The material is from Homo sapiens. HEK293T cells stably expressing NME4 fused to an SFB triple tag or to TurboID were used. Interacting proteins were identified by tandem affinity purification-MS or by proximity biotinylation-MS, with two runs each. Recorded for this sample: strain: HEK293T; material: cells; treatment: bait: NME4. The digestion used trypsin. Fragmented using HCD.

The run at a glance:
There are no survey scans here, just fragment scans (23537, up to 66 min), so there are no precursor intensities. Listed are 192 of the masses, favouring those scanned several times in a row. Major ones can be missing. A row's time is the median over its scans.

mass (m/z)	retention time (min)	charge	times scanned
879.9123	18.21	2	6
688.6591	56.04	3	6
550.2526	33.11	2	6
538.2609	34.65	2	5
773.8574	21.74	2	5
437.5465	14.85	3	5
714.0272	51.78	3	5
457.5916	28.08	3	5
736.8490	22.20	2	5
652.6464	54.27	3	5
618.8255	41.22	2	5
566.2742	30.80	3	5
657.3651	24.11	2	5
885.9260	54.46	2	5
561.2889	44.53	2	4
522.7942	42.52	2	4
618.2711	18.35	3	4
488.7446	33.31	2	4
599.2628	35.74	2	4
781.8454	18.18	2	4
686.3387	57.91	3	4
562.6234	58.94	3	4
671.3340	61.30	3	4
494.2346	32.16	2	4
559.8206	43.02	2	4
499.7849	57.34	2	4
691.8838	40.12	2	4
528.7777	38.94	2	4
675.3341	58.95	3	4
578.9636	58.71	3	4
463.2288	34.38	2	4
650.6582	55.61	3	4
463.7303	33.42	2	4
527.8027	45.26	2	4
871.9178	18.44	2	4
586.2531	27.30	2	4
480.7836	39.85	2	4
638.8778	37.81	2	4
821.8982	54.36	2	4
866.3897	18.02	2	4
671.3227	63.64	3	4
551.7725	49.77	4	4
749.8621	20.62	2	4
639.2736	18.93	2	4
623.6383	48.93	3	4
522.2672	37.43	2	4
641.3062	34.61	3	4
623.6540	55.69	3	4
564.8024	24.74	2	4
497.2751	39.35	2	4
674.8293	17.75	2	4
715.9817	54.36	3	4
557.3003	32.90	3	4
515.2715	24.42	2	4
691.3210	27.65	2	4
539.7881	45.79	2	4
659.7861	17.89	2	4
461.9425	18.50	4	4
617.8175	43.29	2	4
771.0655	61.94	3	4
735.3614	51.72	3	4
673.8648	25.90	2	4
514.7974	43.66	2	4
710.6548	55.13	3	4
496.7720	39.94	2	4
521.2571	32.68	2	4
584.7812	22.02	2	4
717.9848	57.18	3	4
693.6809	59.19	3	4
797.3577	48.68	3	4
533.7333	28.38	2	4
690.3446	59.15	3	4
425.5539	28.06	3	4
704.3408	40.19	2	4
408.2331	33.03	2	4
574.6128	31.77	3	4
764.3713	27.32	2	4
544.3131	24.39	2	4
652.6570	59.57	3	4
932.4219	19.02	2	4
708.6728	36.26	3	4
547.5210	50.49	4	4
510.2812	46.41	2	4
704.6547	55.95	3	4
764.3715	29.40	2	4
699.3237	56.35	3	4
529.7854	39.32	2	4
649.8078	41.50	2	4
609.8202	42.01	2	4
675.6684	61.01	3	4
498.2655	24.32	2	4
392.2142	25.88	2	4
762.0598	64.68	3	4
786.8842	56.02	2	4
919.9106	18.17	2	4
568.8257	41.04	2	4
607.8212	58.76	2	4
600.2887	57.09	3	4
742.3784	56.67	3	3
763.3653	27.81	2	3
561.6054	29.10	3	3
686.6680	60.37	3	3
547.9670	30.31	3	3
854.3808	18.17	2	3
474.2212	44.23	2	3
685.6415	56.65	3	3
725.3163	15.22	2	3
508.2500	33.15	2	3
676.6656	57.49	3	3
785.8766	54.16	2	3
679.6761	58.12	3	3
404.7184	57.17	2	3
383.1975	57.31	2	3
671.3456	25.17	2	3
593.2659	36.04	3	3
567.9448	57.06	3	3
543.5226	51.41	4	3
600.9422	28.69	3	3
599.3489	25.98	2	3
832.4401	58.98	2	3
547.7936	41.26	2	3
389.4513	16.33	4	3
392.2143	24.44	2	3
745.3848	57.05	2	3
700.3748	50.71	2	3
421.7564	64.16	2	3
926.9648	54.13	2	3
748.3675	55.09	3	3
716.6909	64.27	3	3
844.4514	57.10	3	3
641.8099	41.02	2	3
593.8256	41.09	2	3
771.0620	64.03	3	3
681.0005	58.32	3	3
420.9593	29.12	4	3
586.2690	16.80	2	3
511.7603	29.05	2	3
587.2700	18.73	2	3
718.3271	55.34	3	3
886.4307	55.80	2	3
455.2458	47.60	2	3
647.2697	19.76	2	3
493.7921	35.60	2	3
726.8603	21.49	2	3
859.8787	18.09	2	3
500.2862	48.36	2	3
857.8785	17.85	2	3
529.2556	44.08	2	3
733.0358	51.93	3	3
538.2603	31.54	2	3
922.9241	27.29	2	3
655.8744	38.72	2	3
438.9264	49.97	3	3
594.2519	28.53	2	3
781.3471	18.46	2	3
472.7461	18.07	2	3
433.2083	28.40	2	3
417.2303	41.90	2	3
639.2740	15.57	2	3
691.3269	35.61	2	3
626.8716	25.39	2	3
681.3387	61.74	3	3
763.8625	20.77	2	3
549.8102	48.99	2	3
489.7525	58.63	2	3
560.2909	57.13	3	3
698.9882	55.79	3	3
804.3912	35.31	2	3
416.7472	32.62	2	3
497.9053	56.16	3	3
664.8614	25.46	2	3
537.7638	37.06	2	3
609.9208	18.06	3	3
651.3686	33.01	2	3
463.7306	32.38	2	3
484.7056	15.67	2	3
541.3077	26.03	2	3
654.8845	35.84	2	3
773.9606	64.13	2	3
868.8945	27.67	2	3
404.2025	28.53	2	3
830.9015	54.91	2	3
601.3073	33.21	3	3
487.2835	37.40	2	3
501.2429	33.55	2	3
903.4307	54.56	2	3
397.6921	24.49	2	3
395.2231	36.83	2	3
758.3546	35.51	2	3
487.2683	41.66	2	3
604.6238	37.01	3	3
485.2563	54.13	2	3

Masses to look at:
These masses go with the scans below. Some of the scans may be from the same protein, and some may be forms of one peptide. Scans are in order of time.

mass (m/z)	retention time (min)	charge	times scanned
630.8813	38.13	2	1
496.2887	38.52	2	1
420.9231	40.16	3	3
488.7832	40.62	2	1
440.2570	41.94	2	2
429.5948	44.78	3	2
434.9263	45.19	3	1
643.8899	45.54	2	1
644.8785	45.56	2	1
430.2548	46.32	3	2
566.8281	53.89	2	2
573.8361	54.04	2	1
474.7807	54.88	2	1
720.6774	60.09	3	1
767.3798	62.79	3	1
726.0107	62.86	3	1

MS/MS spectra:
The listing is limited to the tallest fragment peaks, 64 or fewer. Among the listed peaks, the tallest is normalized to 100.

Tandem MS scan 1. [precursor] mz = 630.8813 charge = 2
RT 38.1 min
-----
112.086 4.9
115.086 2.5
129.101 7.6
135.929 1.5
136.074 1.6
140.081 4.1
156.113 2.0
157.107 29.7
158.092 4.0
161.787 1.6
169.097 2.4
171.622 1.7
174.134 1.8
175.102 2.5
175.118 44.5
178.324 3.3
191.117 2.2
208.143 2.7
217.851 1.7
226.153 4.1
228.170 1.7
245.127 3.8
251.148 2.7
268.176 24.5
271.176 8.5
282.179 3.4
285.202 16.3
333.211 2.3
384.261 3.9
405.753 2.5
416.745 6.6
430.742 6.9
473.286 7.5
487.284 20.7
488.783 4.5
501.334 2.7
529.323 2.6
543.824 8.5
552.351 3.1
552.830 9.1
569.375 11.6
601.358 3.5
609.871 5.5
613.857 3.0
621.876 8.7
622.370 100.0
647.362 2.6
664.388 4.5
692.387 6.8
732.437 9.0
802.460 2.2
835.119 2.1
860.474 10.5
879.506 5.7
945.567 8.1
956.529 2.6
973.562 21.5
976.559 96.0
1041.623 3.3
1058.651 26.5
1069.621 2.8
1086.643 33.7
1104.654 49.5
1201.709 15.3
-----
Annotated peaks: 112.086 = imm(R-NH3), 136.074 = imm(Y), 157.107 = y1-H2O, 158.092 = y1-NH3, 169.097 = int(PA), 175.118 = y1, 226.153 = int(KP), 245.127 = int(PF), 268.176 = b2-NH3, 271.176 = y2-NH3, 282.179 = int(PAL), 285.202 = b2, 384.261 = y3-NH3, 430.742 = b7^2, 487.284 = b8^2, 488.783 = y8^2, 529.323 = b4, 543.824 = b9^2, 552.351 = y5-NH3, 552.830 = y9^2, 569.375 = y5, 621.876 = parent-H2O^2, 622.370 = parent-NH3^2, 664.388 = a5, 692.387 = b5, 732.437 = y6, 860.474 = b7, 879.506 = y7, 945.567 = a8, 956.529 = b8-NH3, 973.562 = b8, 976.559 = y8, 1058.651 = a9, 1069.621 = b9-NH3, 1086.643 = b9, 1104.654 = y9
Ranked matches:
- RKPFYPALIR (very high)

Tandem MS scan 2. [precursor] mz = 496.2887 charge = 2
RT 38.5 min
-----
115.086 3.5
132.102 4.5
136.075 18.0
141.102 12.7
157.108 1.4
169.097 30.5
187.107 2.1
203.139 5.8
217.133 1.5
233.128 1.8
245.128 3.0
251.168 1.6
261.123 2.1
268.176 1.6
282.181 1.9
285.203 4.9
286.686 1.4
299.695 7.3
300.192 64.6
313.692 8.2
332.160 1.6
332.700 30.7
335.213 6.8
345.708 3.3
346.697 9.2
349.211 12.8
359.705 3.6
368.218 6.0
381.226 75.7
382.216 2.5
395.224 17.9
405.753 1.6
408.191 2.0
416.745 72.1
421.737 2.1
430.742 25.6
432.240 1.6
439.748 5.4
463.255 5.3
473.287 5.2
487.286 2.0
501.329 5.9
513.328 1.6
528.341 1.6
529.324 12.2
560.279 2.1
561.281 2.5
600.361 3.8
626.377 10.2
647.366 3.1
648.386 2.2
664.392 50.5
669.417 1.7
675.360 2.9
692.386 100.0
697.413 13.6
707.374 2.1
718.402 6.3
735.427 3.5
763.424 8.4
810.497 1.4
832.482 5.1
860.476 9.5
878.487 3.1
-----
Against scan 1, the neutral mass is about 269.19 Da lighter. Shared peaks include that scan's b2, b4, b5, b7 and b7^2. Shifted by that mass: that scan's y5 to 300.192 (y3 here), y6 to 463.255 (y4 here), y8 to 707.374 (y6 here).
Annotated peaks: 132.102 = y1, 136.075 = imm(Y), 203.139 = y2, 268.176 = b2-NH3, 282.181 = y3-H2O, 285.203 = b2, 300.192 = y3, 332.160 = int(YPA), 346.697 = b5^2, 395.224 = b6^2, 408.191 = int(PFY), 421.737 = b7-H2O^2, 430.742 = b7^2, 463.255 = y4, 487.286 = parent-H2O^2, 501.329 = a4, 529.324 = b4, 664.392 = a5, 675.360 = b5-NH3, 692.386 = b5, 707.374 = y6, 832.482 = a7, 860.476 = b7
Ranked matches:
- RKPFYPAL (very high)

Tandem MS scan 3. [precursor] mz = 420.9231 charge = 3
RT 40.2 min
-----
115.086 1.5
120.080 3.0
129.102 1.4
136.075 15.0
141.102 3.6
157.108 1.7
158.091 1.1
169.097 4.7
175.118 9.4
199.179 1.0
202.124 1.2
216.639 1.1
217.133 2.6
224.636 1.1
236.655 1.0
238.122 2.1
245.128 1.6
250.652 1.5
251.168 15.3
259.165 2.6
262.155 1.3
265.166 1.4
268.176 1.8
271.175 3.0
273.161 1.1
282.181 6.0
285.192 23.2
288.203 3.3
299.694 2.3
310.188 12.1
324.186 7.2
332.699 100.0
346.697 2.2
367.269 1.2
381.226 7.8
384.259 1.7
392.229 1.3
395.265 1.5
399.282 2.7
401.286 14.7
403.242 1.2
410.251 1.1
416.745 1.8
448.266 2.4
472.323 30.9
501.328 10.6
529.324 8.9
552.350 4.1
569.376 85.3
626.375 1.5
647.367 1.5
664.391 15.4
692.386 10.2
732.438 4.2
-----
Same neutral mass as scan 1, in a different charge state, but 2 min later. Recurring here: that scan's b4, b5, y1, y5 and y6.
Annotated peaks: 120.080 = imm(F), 136.075 = imm(Y), 141.102 = int(PA-CO), 157.108 = y1-H2O, 158.091 = y1-NH3, 169.097 = int(PA), 175.118 = y1, 217.133 = int(PF-CO), 245.128 = int(PF), 265.166 = b4^2, 268.176 = b2-NH3, 271.175 = y2-NH3, 282.181 = int(PAL), 285.192 = y5^2, 288.203 = y2, 346.697 = b5^2, 384.259 = y3-NH3, 395.265 = int(PALI), 401.286 = y3, 472.323 = y4, 501.328 = a4, 529.324 = b4, 552.350 = y5-NH3, 569.376 = y5, 664.391 = a5, 692.386 = b5, 732.438 = y6
Ranked matches:
- RKPFYPALIR (very high)

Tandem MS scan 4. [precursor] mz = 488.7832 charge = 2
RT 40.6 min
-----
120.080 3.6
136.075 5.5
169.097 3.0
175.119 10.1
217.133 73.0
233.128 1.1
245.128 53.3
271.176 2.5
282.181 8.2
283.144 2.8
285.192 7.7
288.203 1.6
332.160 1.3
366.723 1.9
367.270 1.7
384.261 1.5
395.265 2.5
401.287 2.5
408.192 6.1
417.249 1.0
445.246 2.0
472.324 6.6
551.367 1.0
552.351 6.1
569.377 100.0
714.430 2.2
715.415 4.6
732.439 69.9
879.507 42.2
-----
Against scan 3, the neutral mass is about 284.20 Da lighter. The peaks in common include that scan's y1, y2, y3, y4, y5, y5^2 and y6. Moved by the same mass: scan 3's b4 to 245.128 (b2 here), b5 to 408.192 (b3 here).
Annotated peaks: 120.080 = imm(F), 136.075 = imm(Y), 169.097 = int(PA), 175.119 = y1, 217.133 = a2, 245.128 = b2, 271.176 = y2-NH3, 282.181 = int(PAL), 285.192 = y5^2, 288.203 = y2, 332.160 = int(YPA), 366.723 = y6^2, 384.261 = y3-NH3, 395.265 = int(PALI), 401.287 = y3, 408.192 = b3, 445.246 = int(YPAL), 472.324 = y4, 552.351 = y5-NH3, 569.377 = y5, 715.415 = y6-NH3, 732.439 = y6, 879.507 = y7
Ranked matches:
- PFYPALIR (very high)

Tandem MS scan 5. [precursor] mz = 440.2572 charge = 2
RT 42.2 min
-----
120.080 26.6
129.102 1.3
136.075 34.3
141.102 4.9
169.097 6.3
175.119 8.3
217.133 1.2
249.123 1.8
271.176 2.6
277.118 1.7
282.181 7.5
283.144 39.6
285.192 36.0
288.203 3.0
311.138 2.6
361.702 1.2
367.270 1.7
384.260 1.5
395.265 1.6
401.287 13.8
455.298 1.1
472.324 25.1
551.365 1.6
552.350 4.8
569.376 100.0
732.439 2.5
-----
Relative to scan 4, this peptide measures about 97.05 Da lighter. The peaks in common include scan 4's y1, y2, y3, y4, y5, y5^2 and y6. Moved by the same mass: scan 4's b3 to 311.138 (b2 here).
Annotated peaks: 120.080 = imm(F), 136.075 = imm(Y), 141.102 = int(PA-CO), 169.097 = int(PA), 175.119 = y1, 271.176 = y2-NH3, 282.181 = int(PAL), 283.144 = a2, 285.192 = y5^2, 288.203 = y2, 311.138 = b2, 384.260 = y3-NH3, 395.265 = int(PALI), 401.287 = y3, 455.298 = y4-NH3, 472.324 = y4, 552.350 = y5-NH3, 569.376 = y5, 732.439 = y6
Ranked matches:
- FYPALIR (very high)

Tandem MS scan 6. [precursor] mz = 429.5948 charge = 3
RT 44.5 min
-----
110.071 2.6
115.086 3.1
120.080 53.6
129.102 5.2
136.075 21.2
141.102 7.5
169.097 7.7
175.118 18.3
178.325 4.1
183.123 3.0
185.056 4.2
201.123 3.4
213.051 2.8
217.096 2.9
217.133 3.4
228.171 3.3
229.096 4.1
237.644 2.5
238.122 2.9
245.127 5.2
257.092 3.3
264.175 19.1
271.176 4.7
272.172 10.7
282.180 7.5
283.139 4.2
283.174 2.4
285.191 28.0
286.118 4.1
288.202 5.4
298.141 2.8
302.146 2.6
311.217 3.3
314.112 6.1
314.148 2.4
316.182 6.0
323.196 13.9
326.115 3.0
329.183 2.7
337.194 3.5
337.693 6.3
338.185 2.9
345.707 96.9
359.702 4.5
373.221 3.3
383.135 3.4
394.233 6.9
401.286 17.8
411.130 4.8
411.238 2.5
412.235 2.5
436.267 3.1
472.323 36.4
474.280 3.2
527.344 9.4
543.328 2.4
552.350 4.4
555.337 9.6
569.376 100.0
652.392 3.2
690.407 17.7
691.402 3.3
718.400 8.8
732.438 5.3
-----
Against scan 1, this peptide measures about 26.01 Da heavier. The peaks in common include that scan's y1, y5 and y6. Shifted by that mass: that scan's b2 to 311.217, b4 to 555.337, b5 to 718.400.
Annotated peaks: 120.080 = imm(F), 136.075 = imm(Y), 141.102 = int(PA-CO), 169.097 = int(PA), 175.118 = y1, 183.123 = b1, 217.133 = int(PF-CO), 245.127 = int(PF), 271.176 = y2-NH3, 282.180 = int(PAL), 285.191 = y5^2, 288.202 = y2, 311.217 = b2, 359.702 = b5^2, 373.221 = int(KPF), 401.286 = y3, 472.323 = y4, 527.344 = a4, 552.350 = y5-NH3, 555.337 = b4, 569.376 = y5, 690.407 = a5, 718.400 = b5, 732.438 = y6
Ranked matches:
- [Delta:H(2)C(2)]-RKPFYPALIR (moderate)

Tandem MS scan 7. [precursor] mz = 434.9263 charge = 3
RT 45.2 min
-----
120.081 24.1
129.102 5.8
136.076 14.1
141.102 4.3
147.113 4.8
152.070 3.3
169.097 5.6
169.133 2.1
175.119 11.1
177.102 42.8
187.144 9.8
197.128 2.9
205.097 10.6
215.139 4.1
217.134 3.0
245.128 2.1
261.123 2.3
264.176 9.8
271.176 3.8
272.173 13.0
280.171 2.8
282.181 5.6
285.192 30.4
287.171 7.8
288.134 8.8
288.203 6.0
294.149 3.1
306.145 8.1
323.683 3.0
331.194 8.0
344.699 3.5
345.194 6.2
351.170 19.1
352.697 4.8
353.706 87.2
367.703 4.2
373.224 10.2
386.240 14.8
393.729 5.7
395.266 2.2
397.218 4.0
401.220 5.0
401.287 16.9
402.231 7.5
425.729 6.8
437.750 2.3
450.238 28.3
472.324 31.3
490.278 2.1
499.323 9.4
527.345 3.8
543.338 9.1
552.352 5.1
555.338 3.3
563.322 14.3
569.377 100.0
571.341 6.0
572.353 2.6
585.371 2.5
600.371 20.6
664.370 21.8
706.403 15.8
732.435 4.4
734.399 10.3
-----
Annotated peaks: 120.081 = imm(F), 136.076 = imm(Y), 175.119 = y1, 271.176 = y2-NH3, 282.181 = int(PAL), 285.192 = y5^2, 288.203 = y2, 367.703 = b5^2, 373.224 = int(KPF), 395.266 = int(PALI), 401.287 = y3, 472.324 = y4, 543.338 = a4, 552.352 = y5-NH3, 569.377 = y5, 571.341 = b4, 706.403 = a5, 732.435 = y6, 734.399 = b5
Ranked matches:
- [Acetyl]-RKPFYPALIR (low)

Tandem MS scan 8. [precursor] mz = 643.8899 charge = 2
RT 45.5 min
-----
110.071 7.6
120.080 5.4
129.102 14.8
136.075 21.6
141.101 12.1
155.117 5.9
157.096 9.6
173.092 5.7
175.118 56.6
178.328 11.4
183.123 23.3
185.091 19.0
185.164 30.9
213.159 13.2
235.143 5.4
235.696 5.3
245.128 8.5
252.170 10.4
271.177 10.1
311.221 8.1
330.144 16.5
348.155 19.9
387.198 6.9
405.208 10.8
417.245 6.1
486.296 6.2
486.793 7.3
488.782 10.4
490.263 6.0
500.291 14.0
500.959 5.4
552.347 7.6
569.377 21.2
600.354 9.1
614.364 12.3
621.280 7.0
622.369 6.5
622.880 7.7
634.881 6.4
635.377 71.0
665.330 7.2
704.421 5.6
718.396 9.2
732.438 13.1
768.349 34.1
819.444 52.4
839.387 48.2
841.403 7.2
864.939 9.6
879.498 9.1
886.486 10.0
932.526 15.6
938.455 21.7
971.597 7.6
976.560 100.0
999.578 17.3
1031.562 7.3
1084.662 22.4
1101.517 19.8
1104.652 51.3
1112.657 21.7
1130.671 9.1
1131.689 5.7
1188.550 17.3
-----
Against scan 1, this peptide measures about 26.02 Da heavier. Shared peaks include scan 1's y1, y5, y6, y7, y8, y8^2 and y9. Shifted by that mass, divided by the ion's charge: scan 1's b2 to 311.221, b5 to 718.396, b7 to 886.486, b8 to 999.578, b8^2 to 500.291.
Annotated peaks: 120.080 = imm(F), 136.075 = imm(Y), 175.118 = y1, 183.123 = b1, 245.128 = int(PF), 271.177 = y2-NH3, 311.221 = b2, 488.782 = y8^2, 500.291 = b8^2, 552.347 = y5-NH3, 569.377 = y5, 634.881 = parent-H2O^2, 635.377 = parent-NH3^2, 718.396 = b5, 732.438 = y6, 879.498 = y7, 886.486 = b7, 976.560 = y8, 999.578 = b8, 1084.662 = a9, 1104.652 = y9, 1112.657 = b9
Ranked matches:
- [Delta:H(2)C(2)]-RKPFYPALIR (high)

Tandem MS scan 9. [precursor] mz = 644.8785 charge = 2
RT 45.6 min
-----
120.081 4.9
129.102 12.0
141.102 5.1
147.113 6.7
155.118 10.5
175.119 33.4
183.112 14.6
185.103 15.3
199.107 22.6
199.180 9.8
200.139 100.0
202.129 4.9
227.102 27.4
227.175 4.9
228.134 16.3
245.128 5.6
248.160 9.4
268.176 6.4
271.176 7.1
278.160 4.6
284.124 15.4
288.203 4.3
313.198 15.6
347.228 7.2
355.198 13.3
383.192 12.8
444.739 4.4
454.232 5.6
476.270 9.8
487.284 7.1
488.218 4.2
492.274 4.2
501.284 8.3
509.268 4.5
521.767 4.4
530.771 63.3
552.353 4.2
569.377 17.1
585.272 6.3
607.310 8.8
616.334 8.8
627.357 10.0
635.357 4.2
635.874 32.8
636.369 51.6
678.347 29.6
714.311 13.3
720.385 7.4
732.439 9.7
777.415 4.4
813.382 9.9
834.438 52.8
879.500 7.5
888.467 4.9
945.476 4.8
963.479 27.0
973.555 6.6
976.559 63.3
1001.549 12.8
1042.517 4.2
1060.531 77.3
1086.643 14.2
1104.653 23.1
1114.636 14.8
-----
Relative to scan 1, this peptide measures about 27.99 Da heavier. Shared peaks include scan 1's y1, y5, y6, y7, y8 and y9. Shifted by that mass, divided by the ion's charge: scan 1's b2 to 313.198, b5 to 720.385, b7 to 888.467, b7^2 to 444.739, b8 to 1001.549.
Annotated peaks: 120.081 = imm(F), 175.119 = y1, 185.103 = b1, 271.176 = y2-NH3, 288.203 = y2, 313.198 = b2, 444.739 = b7^2, 492.274 = b8-H2O^2, 501.284 = b8^2, 552.353 = y5-NH3, 569.377 = y5, 635.874 = parent-H2O^2, 636.369 = parent-NH3^2, 720.385 = b5, 732.439 = y6, 879.500 = y7, 888.467 = b7, 973.555 = a8, 976.559 = y8, 1001.549 = b8, 1086.643 = a9, 1104.653 = y9, 1114.636 = b9
Ranked matches:
- [Formyl]-RKPFYPALIR (high)

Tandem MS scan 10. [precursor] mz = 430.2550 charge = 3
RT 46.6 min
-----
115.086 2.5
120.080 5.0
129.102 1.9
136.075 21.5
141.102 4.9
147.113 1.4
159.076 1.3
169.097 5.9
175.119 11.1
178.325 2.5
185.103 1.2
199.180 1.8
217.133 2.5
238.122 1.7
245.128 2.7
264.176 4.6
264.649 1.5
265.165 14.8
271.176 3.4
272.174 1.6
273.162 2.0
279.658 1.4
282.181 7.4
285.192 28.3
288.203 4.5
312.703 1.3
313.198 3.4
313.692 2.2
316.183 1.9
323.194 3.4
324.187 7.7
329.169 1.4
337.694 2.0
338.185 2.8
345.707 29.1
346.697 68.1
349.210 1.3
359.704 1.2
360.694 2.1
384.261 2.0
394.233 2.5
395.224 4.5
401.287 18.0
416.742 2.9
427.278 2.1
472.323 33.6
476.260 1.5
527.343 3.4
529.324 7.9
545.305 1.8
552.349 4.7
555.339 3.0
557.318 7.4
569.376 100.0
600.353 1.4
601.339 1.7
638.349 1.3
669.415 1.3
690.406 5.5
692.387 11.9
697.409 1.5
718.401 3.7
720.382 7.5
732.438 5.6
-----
Same neutral mass as scan 9, in a different charge state. Shared peaks include scan 9's b1, b2, b5, y1, y2, y5 and y6.
Annotated peaks: 120.080 = imm(F), 136.075 = imm(Y), 141.102 = int(PA-CO), 169.097 = int(PA), 175.119 = y1, 185.103 = b1, 217.133 = int(PF-CO), 245.128 = int(PF), 271.176 = y2-NH3, 282.181 = int(PAL), 285.192 = y5^2, 288.203 = y2, 313.198 = b2, 360.694 = b5^2, 384.261 = y3-NH3, 401.287 = y3, 472.323 = y4, 529.324 = a4, 552.349 = y5-NH3, 557.318 = b4, 569.376 = y5, 692.387 = a5, 720.382 = b5, 732.438 = y6
Ranked matches:
- [Formyl]-RKPFYPALIR (moderate)

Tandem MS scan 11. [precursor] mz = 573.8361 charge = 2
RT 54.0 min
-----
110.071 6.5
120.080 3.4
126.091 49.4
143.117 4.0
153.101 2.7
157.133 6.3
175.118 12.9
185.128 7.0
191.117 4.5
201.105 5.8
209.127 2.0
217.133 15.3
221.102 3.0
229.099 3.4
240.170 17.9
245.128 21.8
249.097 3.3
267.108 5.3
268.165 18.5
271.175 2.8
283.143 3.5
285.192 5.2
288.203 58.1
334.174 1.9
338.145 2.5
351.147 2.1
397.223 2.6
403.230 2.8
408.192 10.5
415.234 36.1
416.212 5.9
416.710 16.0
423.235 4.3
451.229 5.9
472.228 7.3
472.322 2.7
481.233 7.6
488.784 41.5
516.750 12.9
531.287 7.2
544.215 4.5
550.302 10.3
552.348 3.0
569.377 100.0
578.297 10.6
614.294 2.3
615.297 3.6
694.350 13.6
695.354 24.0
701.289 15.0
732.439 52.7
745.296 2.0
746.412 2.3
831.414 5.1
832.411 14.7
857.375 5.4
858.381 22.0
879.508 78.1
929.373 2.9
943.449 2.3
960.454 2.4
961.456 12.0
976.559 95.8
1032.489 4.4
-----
Compared with scan 3, this peptide measures about 114.09 Da lighter. The peaks in common include scan 3's y1, y2, y4, y5, y5^2 and y6. Moved by the same mass: scan 3's b4 to 415.234 (b3 here), b5 to 578.297 (b4 here).
Annotated peaks: 120.080 = imm(F), 143.117 = a1, 157.133 = int(AL-CO), 175.118 = y1, 185.128 = int(AL), 217.133 = int(PF-CO), 240.170 = a2, 245.128 = int(PF), 268.165 = b2, 271.175 = y2-NH3, 285.192 = y5^2, 288.203 = y2, 397.223 = b3-H2O, 408.192 = int(PFY), 415.234 = b3, 472.322 = y4, 488.784 = y8^2, 550.302 = a4, 552.348 = y5-NH3, 569.377 = y5, 578.297 = b4, 732.439 = y6, 879.508 = y7, 976.559 = y8
Ranked matches:
- [Acetyl]-KPFYPALIR (high)

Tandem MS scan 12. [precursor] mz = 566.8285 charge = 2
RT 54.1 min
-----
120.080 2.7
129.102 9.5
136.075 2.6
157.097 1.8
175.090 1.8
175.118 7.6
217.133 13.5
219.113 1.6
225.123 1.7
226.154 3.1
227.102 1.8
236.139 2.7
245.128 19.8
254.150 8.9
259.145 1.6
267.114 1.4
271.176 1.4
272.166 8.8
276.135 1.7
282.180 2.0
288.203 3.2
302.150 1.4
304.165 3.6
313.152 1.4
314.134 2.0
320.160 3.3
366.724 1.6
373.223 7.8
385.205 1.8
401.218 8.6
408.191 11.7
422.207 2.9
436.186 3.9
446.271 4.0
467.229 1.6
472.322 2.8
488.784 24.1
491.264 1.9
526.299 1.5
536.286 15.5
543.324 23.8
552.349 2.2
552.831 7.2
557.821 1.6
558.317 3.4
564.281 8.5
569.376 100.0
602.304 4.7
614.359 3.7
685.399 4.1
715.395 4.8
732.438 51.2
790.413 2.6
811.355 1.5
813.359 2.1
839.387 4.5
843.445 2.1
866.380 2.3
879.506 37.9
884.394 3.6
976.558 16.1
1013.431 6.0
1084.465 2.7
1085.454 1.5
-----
Relative to scan 9, this peptide measures about 156.10 Da lighter. Shared peaks include scan 9's y1, y2, y5, y6, y7 and y8. Shifted by that mass: scan 9's b5 to 564.281 (b4 here).
Annotated peaks: 120.080 = imm(F), 129.102 = a1, 136.075 = imm(Y), 175.118 = y1, 217.133 = int(PF-CO), 226.154 = a2, 236.139 = b2-H2O, 245.128 = int(PF), 254.150 = b2, 271.176 = y2-NH3, 282.180 = int(PAL), 288.203 = y2, 366.724 = y6^2, 373.223 = a3, 401.218 = b3, 408.191 = int(PFY), 472.322 = y4, 488.784 = y8^2, 536.286 = a4, 552.349 = y5-NH3, 557.821 = parent-H2O^2, 558.317 = parent-NH3^2, 564.281 = b4, 569.376 = y5, 732.438 = y6, 879.506 = y7, 976.558 = y8
Ranked matches:
- K[Formyl]PFYPALIR (moderate)
- [Formyl]-KPFYPALIR (very low)

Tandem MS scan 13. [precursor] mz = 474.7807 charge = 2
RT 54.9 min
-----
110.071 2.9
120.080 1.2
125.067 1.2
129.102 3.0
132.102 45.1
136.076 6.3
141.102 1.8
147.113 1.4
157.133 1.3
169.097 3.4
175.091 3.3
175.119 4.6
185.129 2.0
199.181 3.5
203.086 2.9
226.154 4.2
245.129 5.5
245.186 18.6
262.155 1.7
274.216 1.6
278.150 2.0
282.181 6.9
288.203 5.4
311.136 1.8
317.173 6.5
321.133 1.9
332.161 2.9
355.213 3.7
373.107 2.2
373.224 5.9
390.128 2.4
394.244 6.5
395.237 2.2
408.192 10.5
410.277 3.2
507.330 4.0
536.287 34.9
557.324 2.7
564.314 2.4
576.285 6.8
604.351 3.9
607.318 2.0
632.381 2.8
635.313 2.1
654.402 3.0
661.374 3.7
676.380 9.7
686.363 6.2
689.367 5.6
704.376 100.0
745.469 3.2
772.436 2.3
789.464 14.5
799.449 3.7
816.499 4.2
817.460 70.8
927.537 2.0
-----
Annotated peaks: 120.080 = imm(F), 132.102 = y1, 136.076 = imm(Y), 141.102 = int(PA-CO), 157.133 = int(AL-CO), 169.097 = int(PA), 185.129 = int(AL), 226.154 = b2, 245.129 = int(PF), 245.186 = y2, 282.181 = int(PAL), 317.173 = b5^2, 332.161 = int(YPA), 355.213 = b3-H2O, 373.224 = b3, 408.192 = int(PFY), 536.287 = b4, 576.285 = int(PFYPA), 676.380 = a6, 686.363 = b6-H2O, 689.367 = int(PFYPAL), 704.376 = b6, 789.464 = a7, 799.449 = b7-H2O, 817.460 = b7
Ranked matches:
- KPFYPALI (very high)

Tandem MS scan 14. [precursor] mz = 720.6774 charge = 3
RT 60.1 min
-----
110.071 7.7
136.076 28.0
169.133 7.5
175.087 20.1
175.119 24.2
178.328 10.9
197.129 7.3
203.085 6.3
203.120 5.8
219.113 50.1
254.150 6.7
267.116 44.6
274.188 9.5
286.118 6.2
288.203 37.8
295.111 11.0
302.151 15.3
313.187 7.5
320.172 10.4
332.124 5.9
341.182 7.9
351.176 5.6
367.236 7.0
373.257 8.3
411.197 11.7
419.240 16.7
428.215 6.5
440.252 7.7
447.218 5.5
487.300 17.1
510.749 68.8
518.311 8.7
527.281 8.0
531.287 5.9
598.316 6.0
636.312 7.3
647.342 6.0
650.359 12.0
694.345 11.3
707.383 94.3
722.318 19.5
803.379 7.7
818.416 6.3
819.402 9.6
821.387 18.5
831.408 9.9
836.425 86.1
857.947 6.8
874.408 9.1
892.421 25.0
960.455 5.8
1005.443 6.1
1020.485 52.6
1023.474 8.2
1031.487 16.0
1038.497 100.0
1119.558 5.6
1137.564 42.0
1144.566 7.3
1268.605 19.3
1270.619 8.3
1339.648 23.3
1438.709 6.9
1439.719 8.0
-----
Annotated peaks: 136.076 = imm(Y), 169.133 = int(PV-CO), 175.119 = y1, 197.129 = int(PV), 203.085 = int(AM), 254.150 = int(GPV), 267.116 = a2, 274.188 = y2, 295.111 = b2, 302.151 = int(VW[Oxidation]), 313.187 = int(NVV), 332.124 = int(W[Oxidation]E), 341.182 = int(SGPV), 367.236 = int(PVVA), 373.257 = y3, 487.300 = y4, 510.749 = y8-H2O^2, 650.359 = y5, 707.383 = y6, 722.318 = b7, 803.379 = b8-H2O, 818.416 = y7-H2O, 819.402 = y7-NH3, 821.387 = b8, 836.425 = y7, 874.408 = b9-H2O, 892.421 = b9, 1005.443 = b10-H2O, 1020.485 = y8-H2O, 1023.474 = b10, 1038.497 = y8, 1119.558 = y9-H2O, 1137.564 = y9, 1268.605 = y10, 1339.648 = y11, 1438.709 = y12, 1439.719 = y12 iso1
Ranked matches:
- YMSSGPVVAMVW[Oxidation]EGYNVVR (very high)

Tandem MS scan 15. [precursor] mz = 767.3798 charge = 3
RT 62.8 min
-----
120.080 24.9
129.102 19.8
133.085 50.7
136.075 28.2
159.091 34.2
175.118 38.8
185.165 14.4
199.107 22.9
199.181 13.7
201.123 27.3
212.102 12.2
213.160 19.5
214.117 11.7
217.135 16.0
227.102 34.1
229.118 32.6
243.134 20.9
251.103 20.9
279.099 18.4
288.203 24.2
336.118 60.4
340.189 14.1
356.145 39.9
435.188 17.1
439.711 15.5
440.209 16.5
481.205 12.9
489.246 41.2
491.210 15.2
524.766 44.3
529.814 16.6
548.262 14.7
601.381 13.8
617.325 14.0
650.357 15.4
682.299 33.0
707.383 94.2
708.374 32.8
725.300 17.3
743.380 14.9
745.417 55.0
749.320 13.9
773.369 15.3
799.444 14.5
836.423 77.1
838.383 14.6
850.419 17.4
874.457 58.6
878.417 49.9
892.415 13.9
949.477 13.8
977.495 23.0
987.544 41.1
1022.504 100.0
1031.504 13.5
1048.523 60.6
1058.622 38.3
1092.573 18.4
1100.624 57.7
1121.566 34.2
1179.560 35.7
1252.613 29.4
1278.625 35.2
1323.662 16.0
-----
Compared with scan 14, the neutral mass is about 140.11 Da heavier. Recurring here: scan 14's y1, y5, y6 and y7.
Annotated peaks: 136.075 = imm(Y), 159.091 = imm(W), 175.118 = y1, 214.117 = int(NV), 439.711 = b8^2, 440.209 = b8^2 iso1, 489.246 = b9^2, 524.766 = b10^2, 650.357 = y5, 682.299 = b6, 707.383 = y6, 836.423 = y7, 850.419 = a8, 878.417 = b8, 977.495 = b9, 1022.504 = y8, 1031.504 = b10-NH3, 1048.523 = b10, 1121.566 = y9, 1179.560 = b11, 1252.613 = y10, 1278.625 = b12, 1323.662 = y11
Ranked matches:
- RYMSSGPVVAMVWEGYNVVR (very high)

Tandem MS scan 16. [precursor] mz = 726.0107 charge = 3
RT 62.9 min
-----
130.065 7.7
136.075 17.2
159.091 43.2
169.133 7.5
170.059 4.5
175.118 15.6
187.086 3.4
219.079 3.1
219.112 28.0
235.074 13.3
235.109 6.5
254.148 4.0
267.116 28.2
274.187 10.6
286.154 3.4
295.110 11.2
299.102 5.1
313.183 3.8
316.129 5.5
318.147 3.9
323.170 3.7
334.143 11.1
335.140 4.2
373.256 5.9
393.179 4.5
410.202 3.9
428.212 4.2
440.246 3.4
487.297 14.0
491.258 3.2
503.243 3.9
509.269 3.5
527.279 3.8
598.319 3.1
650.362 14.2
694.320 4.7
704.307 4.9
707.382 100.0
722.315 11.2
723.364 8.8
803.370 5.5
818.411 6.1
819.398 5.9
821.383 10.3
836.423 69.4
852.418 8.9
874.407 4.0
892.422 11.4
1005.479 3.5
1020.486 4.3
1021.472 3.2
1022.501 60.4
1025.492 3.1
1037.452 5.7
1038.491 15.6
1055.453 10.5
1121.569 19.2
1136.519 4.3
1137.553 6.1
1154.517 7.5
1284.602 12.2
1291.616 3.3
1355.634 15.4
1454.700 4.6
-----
Relative to scan 14, the neutral mass is about 16.00 Da heavier. The peaks in common include scan 14's y1, y2, y3, y4, y5, y6, y7 and y8. Moved by the same mass: that scan's y10 to 1284.602, y11 to 1355.634, y12 to 1454.700.
Annotated peaks: 136.075 = imm(Y), 159.091 = imm(W), 175.118 = y1, 219.079 = int(MS), 254.148 = int(GPV), 267.116 = a2, 274.187 = y2, 295.110 = b2, 318.147 = int(VAM[Oxidation]), 373.256 = y3, 410.202 = y7-NH3^2, 487.297 = y4, 650.362 = y5, 694.320 = a7, 704.307 = b7-H2O, 707.382 = y6, 722.315 = b7, 803.370 = b8-H2O, 818.411 = y7-H2O, 819.398 = y7-NH3, 821.383 = b8, 836.423 = y7, 874.407 = b9-H2O, 892.422 = b9, 1020.486 = y8-H2O, 1021.472 = y8-NH3, 1038.491 = y8, 1284.602 = y10, 1355.634 = y11, 1454.700 = y12
Ranked matches:
- YMSSGPVVAM[Oxidation]VW[Oxidation]EGYNVVR (very high)

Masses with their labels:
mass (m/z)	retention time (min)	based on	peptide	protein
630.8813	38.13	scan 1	RKPFYPALIR	NME4
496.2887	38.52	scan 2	RKPFYPAL	NME4
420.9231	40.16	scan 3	RKPFYPALIR	NME4
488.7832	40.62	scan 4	PFYPALIR	NME4
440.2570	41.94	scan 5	FYPALIR	NME4
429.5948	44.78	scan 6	[Delta:H(2)C(2)]-RKPFYPALIR (uncertain)	NME4, if the peptide is right
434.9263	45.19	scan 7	[Acetyl]-RKPFYPALIR (only a guess)	NME4, if the peptide is right
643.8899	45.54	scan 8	[Delta:H(2)C(2)]-RKPFYPALIR	NME4
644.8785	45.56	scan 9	[Formyl]-RKPFYPALIR	NME4
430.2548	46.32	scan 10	[Formyl]-RKPFYPALIR (uncertain)	NME4, if the peptide is right
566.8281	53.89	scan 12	K[Formyl]PFYPALIR (site uncertain)	NME4
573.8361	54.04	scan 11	[Acetyl]-KPFYPALIR	NME4
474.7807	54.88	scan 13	KPFYPALI	NME4
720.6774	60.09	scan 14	YMSSGPVVAMVW[Oxidation]EGYNVVR	NME4
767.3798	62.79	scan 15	RYMSSGPVVAMVWEGYNVVR	NME4
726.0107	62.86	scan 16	YMSSGPVVAM[Oxidation]VW[Oxidation]EGYNVVR	NME4

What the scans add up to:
- Scans 1, 2, 3, 4, 5, 8, 9, 11, 12, 13, 14, 15 and 16: 8 peptides of Nucleoside diphosphate kinase, mitochondrial (NME4, O00746). These scans cover residues 90-118 of its 187 residues. Scans 6, 7 and 10 may belong here too.